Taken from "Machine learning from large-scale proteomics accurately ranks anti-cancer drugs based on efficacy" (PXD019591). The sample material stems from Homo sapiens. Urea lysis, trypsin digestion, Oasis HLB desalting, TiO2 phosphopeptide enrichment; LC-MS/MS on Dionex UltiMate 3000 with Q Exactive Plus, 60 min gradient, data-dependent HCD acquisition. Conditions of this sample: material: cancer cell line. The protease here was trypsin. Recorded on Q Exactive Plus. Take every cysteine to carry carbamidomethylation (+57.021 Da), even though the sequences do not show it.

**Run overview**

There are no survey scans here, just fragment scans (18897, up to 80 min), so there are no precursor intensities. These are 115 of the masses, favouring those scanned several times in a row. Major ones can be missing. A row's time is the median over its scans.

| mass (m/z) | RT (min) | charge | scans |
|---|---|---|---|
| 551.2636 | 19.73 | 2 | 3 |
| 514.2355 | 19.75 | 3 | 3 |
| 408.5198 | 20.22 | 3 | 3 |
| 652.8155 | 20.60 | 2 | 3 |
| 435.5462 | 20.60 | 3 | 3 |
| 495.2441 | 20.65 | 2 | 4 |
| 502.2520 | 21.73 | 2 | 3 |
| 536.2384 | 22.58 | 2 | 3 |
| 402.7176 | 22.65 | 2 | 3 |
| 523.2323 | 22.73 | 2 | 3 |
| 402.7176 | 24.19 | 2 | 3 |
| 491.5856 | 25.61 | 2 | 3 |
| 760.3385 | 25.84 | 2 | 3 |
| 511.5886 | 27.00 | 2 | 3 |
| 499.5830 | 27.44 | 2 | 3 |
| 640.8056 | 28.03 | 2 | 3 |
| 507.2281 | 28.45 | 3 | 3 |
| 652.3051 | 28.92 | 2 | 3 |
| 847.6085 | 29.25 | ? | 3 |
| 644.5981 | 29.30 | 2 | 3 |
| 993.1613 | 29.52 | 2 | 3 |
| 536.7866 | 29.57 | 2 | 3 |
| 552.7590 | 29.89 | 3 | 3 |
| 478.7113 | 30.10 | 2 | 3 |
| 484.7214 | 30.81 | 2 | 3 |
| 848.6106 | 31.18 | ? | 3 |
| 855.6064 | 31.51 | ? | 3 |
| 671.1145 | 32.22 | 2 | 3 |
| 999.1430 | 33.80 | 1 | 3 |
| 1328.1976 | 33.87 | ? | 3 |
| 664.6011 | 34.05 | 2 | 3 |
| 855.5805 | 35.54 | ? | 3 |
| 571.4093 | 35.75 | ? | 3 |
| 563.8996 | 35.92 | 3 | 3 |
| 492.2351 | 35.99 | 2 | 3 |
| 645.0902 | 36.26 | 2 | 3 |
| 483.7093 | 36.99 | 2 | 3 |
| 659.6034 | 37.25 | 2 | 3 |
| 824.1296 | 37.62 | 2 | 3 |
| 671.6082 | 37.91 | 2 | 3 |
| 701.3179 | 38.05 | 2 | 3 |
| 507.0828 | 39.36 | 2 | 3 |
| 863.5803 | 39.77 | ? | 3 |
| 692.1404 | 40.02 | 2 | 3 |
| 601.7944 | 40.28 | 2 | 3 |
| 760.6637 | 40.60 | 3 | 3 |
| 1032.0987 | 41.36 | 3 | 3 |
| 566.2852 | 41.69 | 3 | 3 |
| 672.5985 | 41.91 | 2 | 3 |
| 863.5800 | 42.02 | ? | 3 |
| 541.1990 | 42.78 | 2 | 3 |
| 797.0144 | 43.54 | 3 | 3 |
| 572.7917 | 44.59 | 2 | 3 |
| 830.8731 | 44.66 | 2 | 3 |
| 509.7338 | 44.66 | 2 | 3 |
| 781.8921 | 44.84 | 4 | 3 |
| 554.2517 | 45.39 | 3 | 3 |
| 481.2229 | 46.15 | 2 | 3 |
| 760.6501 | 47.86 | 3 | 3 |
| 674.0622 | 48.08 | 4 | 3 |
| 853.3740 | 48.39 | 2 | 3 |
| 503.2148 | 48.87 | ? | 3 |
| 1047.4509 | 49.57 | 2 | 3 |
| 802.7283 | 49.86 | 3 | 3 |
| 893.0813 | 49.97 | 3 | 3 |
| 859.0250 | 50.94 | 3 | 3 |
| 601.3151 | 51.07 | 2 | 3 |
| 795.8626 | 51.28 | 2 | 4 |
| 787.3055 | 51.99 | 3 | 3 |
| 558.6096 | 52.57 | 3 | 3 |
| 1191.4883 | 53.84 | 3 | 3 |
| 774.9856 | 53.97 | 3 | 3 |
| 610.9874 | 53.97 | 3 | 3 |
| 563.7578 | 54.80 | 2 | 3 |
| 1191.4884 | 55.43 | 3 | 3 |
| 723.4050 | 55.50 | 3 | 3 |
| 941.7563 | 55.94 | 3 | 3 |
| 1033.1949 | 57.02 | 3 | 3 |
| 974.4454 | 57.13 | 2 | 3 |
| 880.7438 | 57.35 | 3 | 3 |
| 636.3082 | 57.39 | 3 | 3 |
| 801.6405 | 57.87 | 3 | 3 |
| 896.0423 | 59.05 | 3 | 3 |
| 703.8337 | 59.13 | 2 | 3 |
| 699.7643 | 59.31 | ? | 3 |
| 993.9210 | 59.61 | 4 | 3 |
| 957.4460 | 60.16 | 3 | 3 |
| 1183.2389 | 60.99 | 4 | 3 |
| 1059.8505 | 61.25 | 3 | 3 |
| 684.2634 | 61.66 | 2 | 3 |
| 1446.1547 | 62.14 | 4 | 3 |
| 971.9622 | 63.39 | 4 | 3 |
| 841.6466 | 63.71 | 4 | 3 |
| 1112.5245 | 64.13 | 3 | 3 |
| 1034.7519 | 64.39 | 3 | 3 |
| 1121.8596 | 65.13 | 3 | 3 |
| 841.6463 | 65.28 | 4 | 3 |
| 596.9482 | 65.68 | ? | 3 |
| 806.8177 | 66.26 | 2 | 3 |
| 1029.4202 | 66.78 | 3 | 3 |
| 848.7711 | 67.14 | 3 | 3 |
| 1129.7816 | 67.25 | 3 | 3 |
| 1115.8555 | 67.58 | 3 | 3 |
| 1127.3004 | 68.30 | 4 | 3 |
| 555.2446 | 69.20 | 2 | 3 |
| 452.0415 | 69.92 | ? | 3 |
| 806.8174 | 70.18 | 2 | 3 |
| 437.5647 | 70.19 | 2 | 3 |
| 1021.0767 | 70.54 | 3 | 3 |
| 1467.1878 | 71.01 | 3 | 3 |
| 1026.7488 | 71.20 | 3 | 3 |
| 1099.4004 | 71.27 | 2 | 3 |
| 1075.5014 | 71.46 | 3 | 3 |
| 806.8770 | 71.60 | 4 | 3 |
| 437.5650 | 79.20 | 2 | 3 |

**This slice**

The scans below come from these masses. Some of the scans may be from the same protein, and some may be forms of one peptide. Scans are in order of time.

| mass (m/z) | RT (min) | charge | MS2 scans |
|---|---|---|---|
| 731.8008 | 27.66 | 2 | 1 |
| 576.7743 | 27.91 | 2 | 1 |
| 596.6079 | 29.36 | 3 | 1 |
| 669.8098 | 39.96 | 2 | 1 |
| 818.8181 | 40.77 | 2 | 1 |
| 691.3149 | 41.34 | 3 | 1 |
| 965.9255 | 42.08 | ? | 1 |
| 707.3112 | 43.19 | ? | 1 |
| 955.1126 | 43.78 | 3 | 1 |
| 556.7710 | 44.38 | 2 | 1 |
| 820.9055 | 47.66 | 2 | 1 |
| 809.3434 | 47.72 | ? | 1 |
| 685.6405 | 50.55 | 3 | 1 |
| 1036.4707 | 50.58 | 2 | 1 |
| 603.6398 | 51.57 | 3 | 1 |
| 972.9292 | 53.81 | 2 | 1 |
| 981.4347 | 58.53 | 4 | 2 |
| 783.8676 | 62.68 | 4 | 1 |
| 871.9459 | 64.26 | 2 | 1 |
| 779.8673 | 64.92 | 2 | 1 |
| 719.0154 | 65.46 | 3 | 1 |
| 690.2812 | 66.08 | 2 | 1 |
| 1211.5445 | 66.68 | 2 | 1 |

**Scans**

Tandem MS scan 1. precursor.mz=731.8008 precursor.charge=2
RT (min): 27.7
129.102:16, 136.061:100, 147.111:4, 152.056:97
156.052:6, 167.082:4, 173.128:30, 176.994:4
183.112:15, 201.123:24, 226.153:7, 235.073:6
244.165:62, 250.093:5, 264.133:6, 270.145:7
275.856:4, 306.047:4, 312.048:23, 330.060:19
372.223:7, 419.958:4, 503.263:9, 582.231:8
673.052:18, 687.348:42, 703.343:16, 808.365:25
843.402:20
Peak assignments: 244.165 = y(2), 687.348 = y(6), 173.128 = a(2), 201.123 = b(2), 843.402 = y(8)-H3PO4, 129.102 = y(1)-H2O, 183.112 = b(2)-H2O, 503.263 = y(4), 372.223 = y(3), 270.145 = b(3)-H2O, 226.153 = y(2)-H2O, 147.111 = y(1)
Candidate: VTSSM[Oxidation]SS[Phospho]PSMQPK - 0.75 / VTSSM[Oxidation]S[Phospho]SPSMQPK - 0.20
Positional isomers that this scan does not fully resolve.

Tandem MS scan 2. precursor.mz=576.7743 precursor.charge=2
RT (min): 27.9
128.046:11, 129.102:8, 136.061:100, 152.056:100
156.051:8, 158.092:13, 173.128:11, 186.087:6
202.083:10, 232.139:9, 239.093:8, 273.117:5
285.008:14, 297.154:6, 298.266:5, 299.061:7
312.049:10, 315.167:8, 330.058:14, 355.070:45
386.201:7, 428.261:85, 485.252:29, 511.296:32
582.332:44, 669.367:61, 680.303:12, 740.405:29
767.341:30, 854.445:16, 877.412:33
Peak assignments: 428.261 = y(4), 669.367 = y(7)-H3PO4, 582.332 = y(6)-H3PO4, 511.296 = y(5)-H3PO4, 767.341 = y(7), 740.405 = y(8)-H3PO4, 854.445 = y(9)-H3PO4, 158.092 = y(1)-NH3, 680.303 = y(6), 173.128 = a(2), 202.083 = SN internal, 232.139 = y(2), 315.167 = b(3), 386.201 = b(4), 186.087 = NA internal, 297.154 = b(3)-H2O, 273.117 = SNA internal
Candidate: LSNASAT[Phospho]PVGR - 0.99

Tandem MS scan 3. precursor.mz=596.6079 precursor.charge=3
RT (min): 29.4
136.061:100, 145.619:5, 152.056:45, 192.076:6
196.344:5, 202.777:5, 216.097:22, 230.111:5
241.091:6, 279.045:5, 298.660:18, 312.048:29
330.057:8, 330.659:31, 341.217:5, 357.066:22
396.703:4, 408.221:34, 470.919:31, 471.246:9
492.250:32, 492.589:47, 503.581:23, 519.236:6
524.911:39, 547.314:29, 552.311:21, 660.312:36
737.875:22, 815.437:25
Peak assignments: no assignments
Candidate: not identified

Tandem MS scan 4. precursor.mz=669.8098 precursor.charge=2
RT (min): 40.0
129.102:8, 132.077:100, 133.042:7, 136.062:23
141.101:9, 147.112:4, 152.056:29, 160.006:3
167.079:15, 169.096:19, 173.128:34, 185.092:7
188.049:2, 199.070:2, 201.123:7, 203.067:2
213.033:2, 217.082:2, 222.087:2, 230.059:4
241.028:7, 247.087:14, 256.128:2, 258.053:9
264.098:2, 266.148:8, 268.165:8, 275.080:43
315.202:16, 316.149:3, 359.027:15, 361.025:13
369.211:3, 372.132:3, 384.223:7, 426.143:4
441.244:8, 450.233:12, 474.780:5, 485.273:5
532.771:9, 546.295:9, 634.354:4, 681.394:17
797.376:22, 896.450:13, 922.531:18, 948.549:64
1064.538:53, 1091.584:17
Peak assignments: 1064.538 = y(10), 275.080 = b(2), 797.376 = y(7), 315.202 = y(3), 247.087 = a(2), 896.450 = y(8), 258.053 = b(2)-NH3, 532.771 = y(10)(2+), 268.165 = PAV internal, 129.102 = y(1)-H2O, 201.123 = y(2)-NH3, 133.042 = imm. C(cam), 384.223 = y(4)-H3PO4, 485.273 = y(5)-H3PO4, 426.143 = b(4)-NH3, 147.112 = y(1), 369.211 = PAVT internal, 372.132 = b(3)
Candidate: NCPAVTLTS[Phospho]PAK - 0.95

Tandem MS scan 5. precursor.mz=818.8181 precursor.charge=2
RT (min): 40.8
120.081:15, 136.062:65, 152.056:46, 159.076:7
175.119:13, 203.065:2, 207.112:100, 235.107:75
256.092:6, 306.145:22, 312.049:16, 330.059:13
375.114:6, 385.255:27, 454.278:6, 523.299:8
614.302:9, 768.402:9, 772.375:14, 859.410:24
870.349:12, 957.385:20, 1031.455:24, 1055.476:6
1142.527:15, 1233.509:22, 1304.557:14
Peak assignments: 207.112 = a(2), 235.107 = b(2), 385.255 = y(3), 859.410 = y(8)-H3PO4, 1031.455 = y(10)-H3PO4, 1233.509 = y(12)-H3PO4, 306.145 = b(3), 957.385 = y(8), 120.081 = imm. F, 1304.557 = y(13)-H3PO4, 772.375 = y(7)-H3PO4, 175.119 = y(1), 870.349 = y(7), 614.302 = y(5)-H3PO4, 159.076 = AS internal, 454.278 = y(4)-H3PO4, 375.114 = SDGD internal, 203.065 = SD internal
Candidate: SFASDGDSGTCS[Phospho]PLR - 0.99

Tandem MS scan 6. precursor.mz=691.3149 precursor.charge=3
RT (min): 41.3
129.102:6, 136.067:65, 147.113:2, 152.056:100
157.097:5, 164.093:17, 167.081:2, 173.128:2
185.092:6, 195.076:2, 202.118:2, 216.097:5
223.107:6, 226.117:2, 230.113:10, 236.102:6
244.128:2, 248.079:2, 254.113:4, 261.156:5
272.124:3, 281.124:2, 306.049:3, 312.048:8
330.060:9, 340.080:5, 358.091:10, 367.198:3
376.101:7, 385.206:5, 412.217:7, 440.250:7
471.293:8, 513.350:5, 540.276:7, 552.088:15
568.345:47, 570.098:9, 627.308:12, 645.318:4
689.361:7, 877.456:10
Peak assignments: 568.345 = y(5), 627.308 = b(6)-H2O, 230.113 = b(2), 471.293 = y(4), 412.217 = b(4)-H2O, 540.276 = b(5)-H2O, 129.102 = y(1)-H2O, 261.156 = y(2), 254.113 = SPS-H2O internal, 645.318 = b(6), 272.124 = SPS internal, 147.113 = y(1), 244.128 = y(2)-NH3, 202.118 = a(2)
Candidate: QTSIQSPSSYGNSS[Phospho]PPLNK - 0.45 / QTSIQSPSSYGNS[Phospho]SPPLNK - 0.15 / QTSIQSPSSY[Phospho]GNSSPPLNK - 0.10 / QTSIQSPSS[Phospho]YGNSSPPLNK - 0.10
Positional isomers that this scan does not fully resolve.

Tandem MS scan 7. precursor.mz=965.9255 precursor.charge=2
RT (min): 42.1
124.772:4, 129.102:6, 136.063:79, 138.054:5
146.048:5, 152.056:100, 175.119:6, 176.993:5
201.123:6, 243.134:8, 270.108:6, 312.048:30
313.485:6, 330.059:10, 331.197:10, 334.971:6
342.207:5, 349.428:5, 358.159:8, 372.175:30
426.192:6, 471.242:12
Peak assignments: 372.175 = b(3), 471.242 = b(4), 331.197 = y(3), 243.134 = b(2), 129.102 = y(1)-H2O
Candidate: IEEVLSPEGS[Phospho]PSKS[Phospho]PSK - 0.30 / IEEVLS[Phospho]PEGSPSKS[Phospho]PSK - 0.20 / IEEVLSPEGSPS[Phospho]KS[Phospho]PSK - 0.10 / IEEVLSPEGS[Phospho]PS[Phospho]KSPSK - 0.10
Positional isomers that this scan does not fully resolve.

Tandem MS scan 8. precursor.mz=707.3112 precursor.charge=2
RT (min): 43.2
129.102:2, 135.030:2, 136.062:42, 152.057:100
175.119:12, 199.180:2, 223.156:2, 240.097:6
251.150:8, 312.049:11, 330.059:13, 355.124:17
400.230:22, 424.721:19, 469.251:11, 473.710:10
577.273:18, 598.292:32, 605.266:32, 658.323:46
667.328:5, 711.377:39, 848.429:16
Peak assignments: 658.323 = parent-H3PO4(2+), 711.377 = y(6)-H3PO4, 605.266 = b(5), 598.292 = y(5)-H3PO4, 400.230 = y(3), 424.721 = y(7)-H3PO4(2+), 577.273 = a(5), 355.124 = b(3), 848.429 = y(7)-H3PO4, 175.119 = y(1), 469.251 = y(4)-H3PO4, 473.710 = y(7)(2+), 251.150 = LH internal, 240.097 = b(2), 223.156 = LH-CO internal
Candidate: [Gln->pyro-Glu]-QQDLHLES[Phospho]PQR - 0.99

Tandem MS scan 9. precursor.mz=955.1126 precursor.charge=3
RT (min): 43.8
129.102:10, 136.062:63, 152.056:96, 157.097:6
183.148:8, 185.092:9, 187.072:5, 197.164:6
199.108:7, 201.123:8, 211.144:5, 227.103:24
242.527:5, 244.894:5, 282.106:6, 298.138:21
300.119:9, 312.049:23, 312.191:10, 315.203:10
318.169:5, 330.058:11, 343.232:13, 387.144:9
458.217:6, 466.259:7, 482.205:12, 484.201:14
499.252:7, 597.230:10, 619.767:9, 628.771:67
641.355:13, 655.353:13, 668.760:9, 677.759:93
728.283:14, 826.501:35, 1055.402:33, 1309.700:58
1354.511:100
Peak assignments: 1354.511 = y(13), 677.759 = y(13)(2+), 628.771 = y(13)-H3PO4(2+), 1309.700 = b(13), 826.501 = b(8), 1055.402 = y(10), 227.103 = PE internal, 298.138 = APE internal, 728.283 = y(14)(2+), 484.201 = PEAGE internal, 343.232 = b(3), 655.353 = b(13)(2+), 482.205 = y(4), 597.230 = y(5), 129.102 = y(1)-H2O, 312.191 = TLP internal, 315.203 = y(3), 668.760 = y(13)-H2O(2+), 300.119 = PSD internal, 185.092 = PS internal, 183.148 = LP-CO internal, 201.123 = y(2)-NH3, 199.108 = TP internal, 499.252 = y(5)-H3PO4, 282.106 = PSD-H2O internal, 157.097 = PS-CO internal, 187.072 = GE internal, 211.144 = LP internal
Candidate: KTLPLTTAPEAGEVTPSDSGGQEDS[Phospho]PAK - 0.90

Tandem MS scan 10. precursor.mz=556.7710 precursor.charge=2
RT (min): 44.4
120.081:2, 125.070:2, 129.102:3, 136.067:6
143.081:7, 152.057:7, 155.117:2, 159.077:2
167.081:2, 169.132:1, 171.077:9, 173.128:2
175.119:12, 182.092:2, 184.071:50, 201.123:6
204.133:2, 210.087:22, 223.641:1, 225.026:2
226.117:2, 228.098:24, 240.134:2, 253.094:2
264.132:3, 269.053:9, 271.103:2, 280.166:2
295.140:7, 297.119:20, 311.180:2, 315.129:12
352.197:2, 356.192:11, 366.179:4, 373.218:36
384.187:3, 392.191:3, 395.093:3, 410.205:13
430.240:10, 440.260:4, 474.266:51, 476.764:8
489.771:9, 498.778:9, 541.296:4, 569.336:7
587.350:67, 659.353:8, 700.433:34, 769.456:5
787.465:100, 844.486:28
Peak assignments: 787.465 = y(7), 587.350 = y(5), 474.266 = y(4), 373.218 = y(3), 700.433 = y(6), 844.486 = y(8), 228.098 = b(3)-H3PO4, 175.119 = y(1), 315.129 = b(4)-H3PO4, 356.192 = y(3)-NH3, 269.053 = b(2), 171.077 = b(2)-H3PO4, 569.336 = y(5)-H2O, 201.123 = SL internal, 769.456 = y(7)-H2O, 541.296 = b(6)-H3PO4, 395.093 = b(4)-H2O, 173.128 = SL-CO internal, 159.077 = TG internal
Candidate: S[Phospho]TGSLLTPTR - 0.60 / ST[Phospho]GSLLTPTR - 0.35
Positional isomers that this scan does not fully resolve.

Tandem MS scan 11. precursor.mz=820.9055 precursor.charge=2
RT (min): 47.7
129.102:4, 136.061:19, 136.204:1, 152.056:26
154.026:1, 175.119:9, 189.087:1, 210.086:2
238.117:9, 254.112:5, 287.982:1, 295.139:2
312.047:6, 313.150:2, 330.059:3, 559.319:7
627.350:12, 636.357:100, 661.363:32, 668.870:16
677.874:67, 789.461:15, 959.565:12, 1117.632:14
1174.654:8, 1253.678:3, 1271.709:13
Peak assignments: 636.357 = y(12)(2+), 677.874 = y(13)-H3PO4(2+), 661.363 = y(5), 789.461 = y(6), 1117.632 = y(10), 1271.709 = y(12), 959.565 = y(8), 627.350 = y(12)-H2O(2+), 175.119 = y(1), 1174.654 = y(11), 559.319 = y(10)(2+), 313.150 = PGGT internal, 189.087 = b(2)
Candidate: STT[Phospho]PGGTGIKPFLER - 0.99

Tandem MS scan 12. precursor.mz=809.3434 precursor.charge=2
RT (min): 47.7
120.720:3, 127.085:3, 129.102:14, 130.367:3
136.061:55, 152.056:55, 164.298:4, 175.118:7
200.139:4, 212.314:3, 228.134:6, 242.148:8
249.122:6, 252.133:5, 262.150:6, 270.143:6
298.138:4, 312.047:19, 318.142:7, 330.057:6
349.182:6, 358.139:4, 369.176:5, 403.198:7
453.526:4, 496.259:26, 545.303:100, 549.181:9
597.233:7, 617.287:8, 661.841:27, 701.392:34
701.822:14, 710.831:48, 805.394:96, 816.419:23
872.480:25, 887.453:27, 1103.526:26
Peak assignments: 545.303 = y(5), 701.392 = y(7), 887.453 = y(9), 1103.526 = y(11), 816.419 = y(8), 175.118 = y(1), 349.182 = y(3), 262.150 = y(2), 270.143 = b(3)-H3PO4, 369.176 = DGVP internal
Candidate: S[Phospho]SLM[Oxidation]DTADGVPVSSR - 0.55 / SS[Phospho]LM[Oxidation]DTADGVPVSSR - 0.45
Positional isomers that this scan does not fully resolve.

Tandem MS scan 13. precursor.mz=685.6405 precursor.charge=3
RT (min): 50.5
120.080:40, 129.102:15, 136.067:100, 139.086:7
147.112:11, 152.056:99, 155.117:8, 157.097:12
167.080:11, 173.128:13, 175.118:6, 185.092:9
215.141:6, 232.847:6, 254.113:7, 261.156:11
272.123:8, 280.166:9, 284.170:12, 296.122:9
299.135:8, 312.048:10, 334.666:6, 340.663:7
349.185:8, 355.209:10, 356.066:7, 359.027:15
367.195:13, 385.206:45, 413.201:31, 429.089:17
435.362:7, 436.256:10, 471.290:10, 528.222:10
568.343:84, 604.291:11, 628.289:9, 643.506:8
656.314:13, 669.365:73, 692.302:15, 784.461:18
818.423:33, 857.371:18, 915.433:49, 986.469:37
Peak assignments: 568.343 = y(5), 385.206 = a(4), 413.201 = b(4), 129.102 = y(1)-H2O, 261.156 = y(2), 147.112 = y(1), 471.290 = y(4), 628.289 = b(6), 185.092 = a(2), 272.123 = a(3)
Candidate: [Gln->pyro-Glu]-QTSIQSPSSY[Phospho]GNSSPPLNK - 0.35 / [Gln->pyro-Glu]-QTSIQSPSSYGNSS[Phospho]PPLNK - 0.35 / [Gln->pyro-Glu]-QTSIQSPSSYGNS[Phospho]SPPLNK - 0.10
Positional isomers that this scan does not fully resolve.

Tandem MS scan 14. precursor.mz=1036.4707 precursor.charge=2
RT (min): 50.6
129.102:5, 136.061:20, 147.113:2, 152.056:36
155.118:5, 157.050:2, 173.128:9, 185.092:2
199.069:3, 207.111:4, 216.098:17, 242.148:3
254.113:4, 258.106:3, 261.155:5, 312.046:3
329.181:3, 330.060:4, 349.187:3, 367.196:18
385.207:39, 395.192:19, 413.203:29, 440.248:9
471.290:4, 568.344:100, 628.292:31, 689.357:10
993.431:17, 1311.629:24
Peak assignments: 568.344 = y(5), 628.292 = b(6)-NH3, 413.203 = b(4)-NH3, 216.098 = QS internal, 993.431 = y(9), 129.102 = y(1)-H2O, 261.155 = y(2), 471.290 = y(4), 329.181 = SIQ internal, 242.148 = IQ internal, 185.092 = SP internal, 147.113 = y(1)
Candidate: QTSIQSPSSYGNSS[Phospho]PPLNK - 0.70 / QTSIQSPSSYGNS[Phospho]SPPLNK - 0.15
Positional isomers that this scan does not fully resolve.

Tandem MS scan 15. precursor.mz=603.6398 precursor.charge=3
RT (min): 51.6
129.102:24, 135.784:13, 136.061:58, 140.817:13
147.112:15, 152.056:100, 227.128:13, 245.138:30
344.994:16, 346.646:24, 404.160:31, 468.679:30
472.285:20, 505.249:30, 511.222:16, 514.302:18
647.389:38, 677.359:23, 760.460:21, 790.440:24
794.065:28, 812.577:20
Peak assignments: 647.389 = y(5), 404.160 = b(6)(2+), 468.679 = b(7)(2+), 346.646 = b(5)(2+), 760.460 = y(6)
Candidate: RRS[Phospho]PDDELLYLPVR - 0.90

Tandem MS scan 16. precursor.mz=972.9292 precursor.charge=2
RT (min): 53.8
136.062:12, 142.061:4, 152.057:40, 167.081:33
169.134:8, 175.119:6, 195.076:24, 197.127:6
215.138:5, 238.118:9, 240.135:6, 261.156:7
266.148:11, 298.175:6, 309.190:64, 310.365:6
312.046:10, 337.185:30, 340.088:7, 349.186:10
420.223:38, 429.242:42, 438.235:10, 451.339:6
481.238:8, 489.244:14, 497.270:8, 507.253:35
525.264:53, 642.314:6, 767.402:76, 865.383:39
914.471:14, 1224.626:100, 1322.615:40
Peak assignments: 1224.626 = y(13)-H3PO4, 767.402 = y(8)-H3PO4, 525.264 = b(6)-H3PO4, 429.242 = y(4), 1322.615 = y(13), 865.383 = y(8), 337.185 = b(4)-H3PO4, 914.471 = y(9)-H3PO4, 438.235 = b(5)-H3PO4, 238.118 = b(3)-H3PO4, 169.134 = PV-CO internal, 261.156 = y(2), 340.088 = TAS[Phospho] internal, 298.175 = PVT internal, 197.127 = PV internal, 240.135 = PAA internal
Candidate: AS[Phospho]PVTSPAAAFPTAS[Phospho]PANK - 0.65 / ASPVTS[Phospho]PAAAFPTAS[Phospho]PANK - 0.15 / ASPVT[Phospho]SPAAAFPTAS[Phospho]PANK - 0.05
Positional isomers that this scan does not fully resolve.

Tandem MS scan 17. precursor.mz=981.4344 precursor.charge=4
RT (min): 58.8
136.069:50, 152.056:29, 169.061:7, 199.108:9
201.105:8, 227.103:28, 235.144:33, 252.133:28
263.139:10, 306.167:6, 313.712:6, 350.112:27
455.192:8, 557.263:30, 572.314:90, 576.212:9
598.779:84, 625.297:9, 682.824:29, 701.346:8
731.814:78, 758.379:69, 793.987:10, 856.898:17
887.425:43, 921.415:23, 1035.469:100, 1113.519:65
Peak assignments: 572.314 = y(5), 598.779 = y(11)-H3PO4(2+), 731.814 = y(13)(2+), 758.379 = y(7), 1113.519 = b(10), 887.425 = y(8), 235.144 = a(2), 557.263 = y(10)(2+), 682.824 = y(13)-H3PO4(2+), 227.103 = EP internal, 350.112 = PAT[Phospho] internal, 263.139 = b(2), 199.108 = EP-CO internal, 625.297 = PPEMIG internal, 455.192 = PPEM internal
Candidate: YVEPPEMIGPMRPEQFSDEVEPAT[Phospho]PEEGEPATQR - 0.90

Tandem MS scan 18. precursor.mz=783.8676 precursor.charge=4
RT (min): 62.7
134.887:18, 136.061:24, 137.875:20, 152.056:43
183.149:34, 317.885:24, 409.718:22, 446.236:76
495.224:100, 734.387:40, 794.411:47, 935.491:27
Peak assignments: 734.387 = y(6)
Candidate: DGFGLNQGAEKTDSFYHSSGGLELYGEPR via the M+1 peak - 0.60

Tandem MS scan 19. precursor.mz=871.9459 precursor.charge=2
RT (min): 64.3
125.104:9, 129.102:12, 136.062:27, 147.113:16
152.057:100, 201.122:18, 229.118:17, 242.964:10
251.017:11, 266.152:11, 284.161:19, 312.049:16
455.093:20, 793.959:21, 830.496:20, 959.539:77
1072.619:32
Peak assignments: 959.539 = y(8), 1072.619 = y(9), 830.496 = y(7), 284.161 = b(3)-H3PO4, 201.122 = b(2), 147.113 = y(1), 129.102 = y(1)-H2O
Candidate: LST[Phospho]STTIENIEITIK - 0.40 / LSTS[Phospho]TTIENIEITIK - 0.20 / LSTST[Phospho]TIENIEITIK - 0.20
Positional isomers that this scan does not fully resolve.

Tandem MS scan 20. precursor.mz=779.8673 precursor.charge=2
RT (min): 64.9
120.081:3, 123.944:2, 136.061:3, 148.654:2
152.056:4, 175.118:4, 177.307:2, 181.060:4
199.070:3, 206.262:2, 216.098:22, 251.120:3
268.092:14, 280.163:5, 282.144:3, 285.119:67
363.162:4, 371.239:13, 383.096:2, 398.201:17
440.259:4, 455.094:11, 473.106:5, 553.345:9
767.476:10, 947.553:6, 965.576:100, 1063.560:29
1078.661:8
Peak assignments: 965.576 = y(9)-H3PO4, 285.119 = b(3)-H3PO4, 1063.560 = y(9), 216.098 = b(2), 398.201 = b(4)-H3PO4, 371.239 = y(3), 767.476 = y(7)-H3PO4, 553.345 = y(5)-H3PO4, 1078.661 = y(10)-H3PO4, 175.118 = y(1), 440.259 = y(4)-H3PO4, 199.070 = b(2)-NH3, 383.096 = b(3)
Candidate: SQS[Phospho]LPTTLLS[Phospho]PVR - 0.98

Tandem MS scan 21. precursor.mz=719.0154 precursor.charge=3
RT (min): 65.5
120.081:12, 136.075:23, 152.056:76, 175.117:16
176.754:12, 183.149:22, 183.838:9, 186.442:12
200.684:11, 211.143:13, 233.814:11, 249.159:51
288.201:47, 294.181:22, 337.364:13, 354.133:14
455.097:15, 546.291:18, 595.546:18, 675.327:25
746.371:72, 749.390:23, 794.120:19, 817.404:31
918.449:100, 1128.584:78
Peak assignments: 918.449 = y(8), 1128.584 = y(10), 746.371 = y(6), 249.159 = a(2), 288.201 = y(2), 817.404 = y(7), 675.327 = y(5), 136.075 = imm. Y, 183.149 = PL-CO internal, 546.291 = y(4), 175.117 = y(1), 211.143 = PL internal
Candidate: YLLSQSS[Phospho]PAPLTAAEEELR - 0.55 / YLLS[Phospho]QSSPAPLTAAEEELR - 0.15 / YLLSQS[Phospho]SPAPLTAAEEELR - 0.15
Positional isomers that this scan does not fully resolve.

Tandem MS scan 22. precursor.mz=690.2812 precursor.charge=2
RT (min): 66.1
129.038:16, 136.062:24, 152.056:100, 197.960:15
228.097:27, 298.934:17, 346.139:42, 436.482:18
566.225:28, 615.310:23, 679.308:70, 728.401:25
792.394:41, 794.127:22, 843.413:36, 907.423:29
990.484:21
Peak assignments: 679.308 = y(5), 792.394 = y(6), 907.423 = y(7), 566.225 = y(4), 228.097 = b(3)-H3PO4, 615.310 = y(5)-CH4SO, 990.484 = y(8)-CH4SO
Candidate: SGT[Phospho]FDLLEM[Oxidation]DR - 0.70 / S[Phospho]GTFDLLEM[Oxidation]DR - 0.30
Positional isomers that this scan does not fully resolve.

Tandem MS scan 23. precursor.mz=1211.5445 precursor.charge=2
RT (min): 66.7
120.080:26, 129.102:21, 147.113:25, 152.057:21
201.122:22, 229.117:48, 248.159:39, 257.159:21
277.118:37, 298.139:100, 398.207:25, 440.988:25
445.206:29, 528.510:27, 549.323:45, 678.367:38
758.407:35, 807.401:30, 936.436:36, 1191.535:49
Peak assignments: 298.139 = b(3)-H2O, 1191.535 = y(11)-H3PO4, 229.117 = b(2), 549.323 = y(5), 248.159 = y(2), 678.367 = y(6), 277.118 = FE internal, 936.436 = y(8), 807.401 = y(7), 120.080 = imm. F, 147.113 = y(1), 201.122 = a(2), 129.102 = y(1)-H2O
Candidate: VESVFETLVEDS[Phospho]AEEESTLTK - 0.85

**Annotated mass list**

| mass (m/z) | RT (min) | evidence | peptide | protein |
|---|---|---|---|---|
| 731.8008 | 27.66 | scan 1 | VTSSM[Oxidation]SS[Phospho]PSMQPK (site uncertain) | PPFIA1 |
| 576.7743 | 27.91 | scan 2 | LSNASAT[Phospho]PVGR | ANLN |
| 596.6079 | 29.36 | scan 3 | unknown | - |
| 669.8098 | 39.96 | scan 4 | NCPAVTLTS[Phospho]PAK | TCF20 |
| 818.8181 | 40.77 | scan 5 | SFASDGDSGTCS[Phospho]PLR | ADD1 |
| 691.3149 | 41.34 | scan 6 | QTSIQSPSSYGNSS[Phospho]PPLNK (only a guess) | TP63, if the peptide is right |
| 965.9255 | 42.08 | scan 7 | IEEVLSPEGS[Phospho]PSKS[Phospho]PSK (only a guess) | ADD3, if the peptide is right |
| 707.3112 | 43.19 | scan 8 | [Gln->pyro-Glu]-QQDLHLES[Phospho]PQR | CCDC86 |
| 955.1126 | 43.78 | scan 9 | KTLPLTTAPEAGEVTPSDSGGQEDS[Phospho]PAK | TACC2 |
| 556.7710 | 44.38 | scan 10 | S[Phospho]TGSLLTPTR (site uncertain) | ARHGAP21 |
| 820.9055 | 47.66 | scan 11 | STT[Phospho]PGGTGIKPFLER | ANLN |
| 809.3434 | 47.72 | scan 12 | S[Phospho]SLM[Oxidation]DTADGVPVSSR (site uncertain) | DIP2B |
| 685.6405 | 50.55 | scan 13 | [Gln->pyro-Glu]-QTSIQSPSSY[Phospho]GNSSPPLNK (only a guess) | TP63, if the peptide is right |
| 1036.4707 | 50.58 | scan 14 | QTSIQSPSSYGNSS[Phospho]PPLNK (site uncertain) | TP63 |
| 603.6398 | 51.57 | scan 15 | RRS[Phospho]PDDELLYLPVR | TP63 |
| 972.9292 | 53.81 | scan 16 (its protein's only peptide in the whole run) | AS[Phospho]PVTSPAAAFPTAS[Phospho]PANK (site uncertain) | BAZ2A (rests on one peptide) |
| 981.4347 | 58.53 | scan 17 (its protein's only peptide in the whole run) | YVEPPEMIGPMRPEQFSDEVEPAT[Phospho]PEEGEPATQR | GAGE13 (or a close relative) (rests on one peptide) |
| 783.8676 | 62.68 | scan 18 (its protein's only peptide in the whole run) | DGFGLNQGAEKTDSFYHSSGGLELYGEPR via the M+1 peak (uncertain) | AKAP9, if the peptide is right (rests on one peptide) |
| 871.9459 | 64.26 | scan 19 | LST[Phospho]STTIENIEITIK (only a guess) | ADD3, if the peptide is right |
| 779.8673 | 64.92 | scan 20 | SQS[Phospho]LPTTLLS[Phospho]PVR | ITPRID2 |
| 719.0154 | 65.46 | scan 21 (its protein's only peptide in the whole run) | YLLSQSS[Phospho]PAPLTAAEEELR (site uncertain) | TWF1 (rests on one peptide) |
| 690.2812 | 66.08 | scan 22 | SGT[Phospho]FDLLEM[Oxidation]DR (site uncertain) | PANK4 |
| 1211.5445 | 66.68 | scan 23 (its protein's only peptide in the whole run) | VESVFETLVEDS[Phospho]AEEESTLTK | HYOU1 (rests on one peptide) |

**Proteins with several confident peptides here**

- Scans 2 and 11: 2 peptides of Anillin (ANLN, Q9NQW6). These scans cover residues 188-198 and 362-376 of its 1124 residues.
- Scans 14 and 15: 2 peptides of Tumor protein 63 (TP63, Q9H3D4). These scans cover residues 393-406 and 450-468 of its 680 residues. Scans 6 and 13 may belong here too.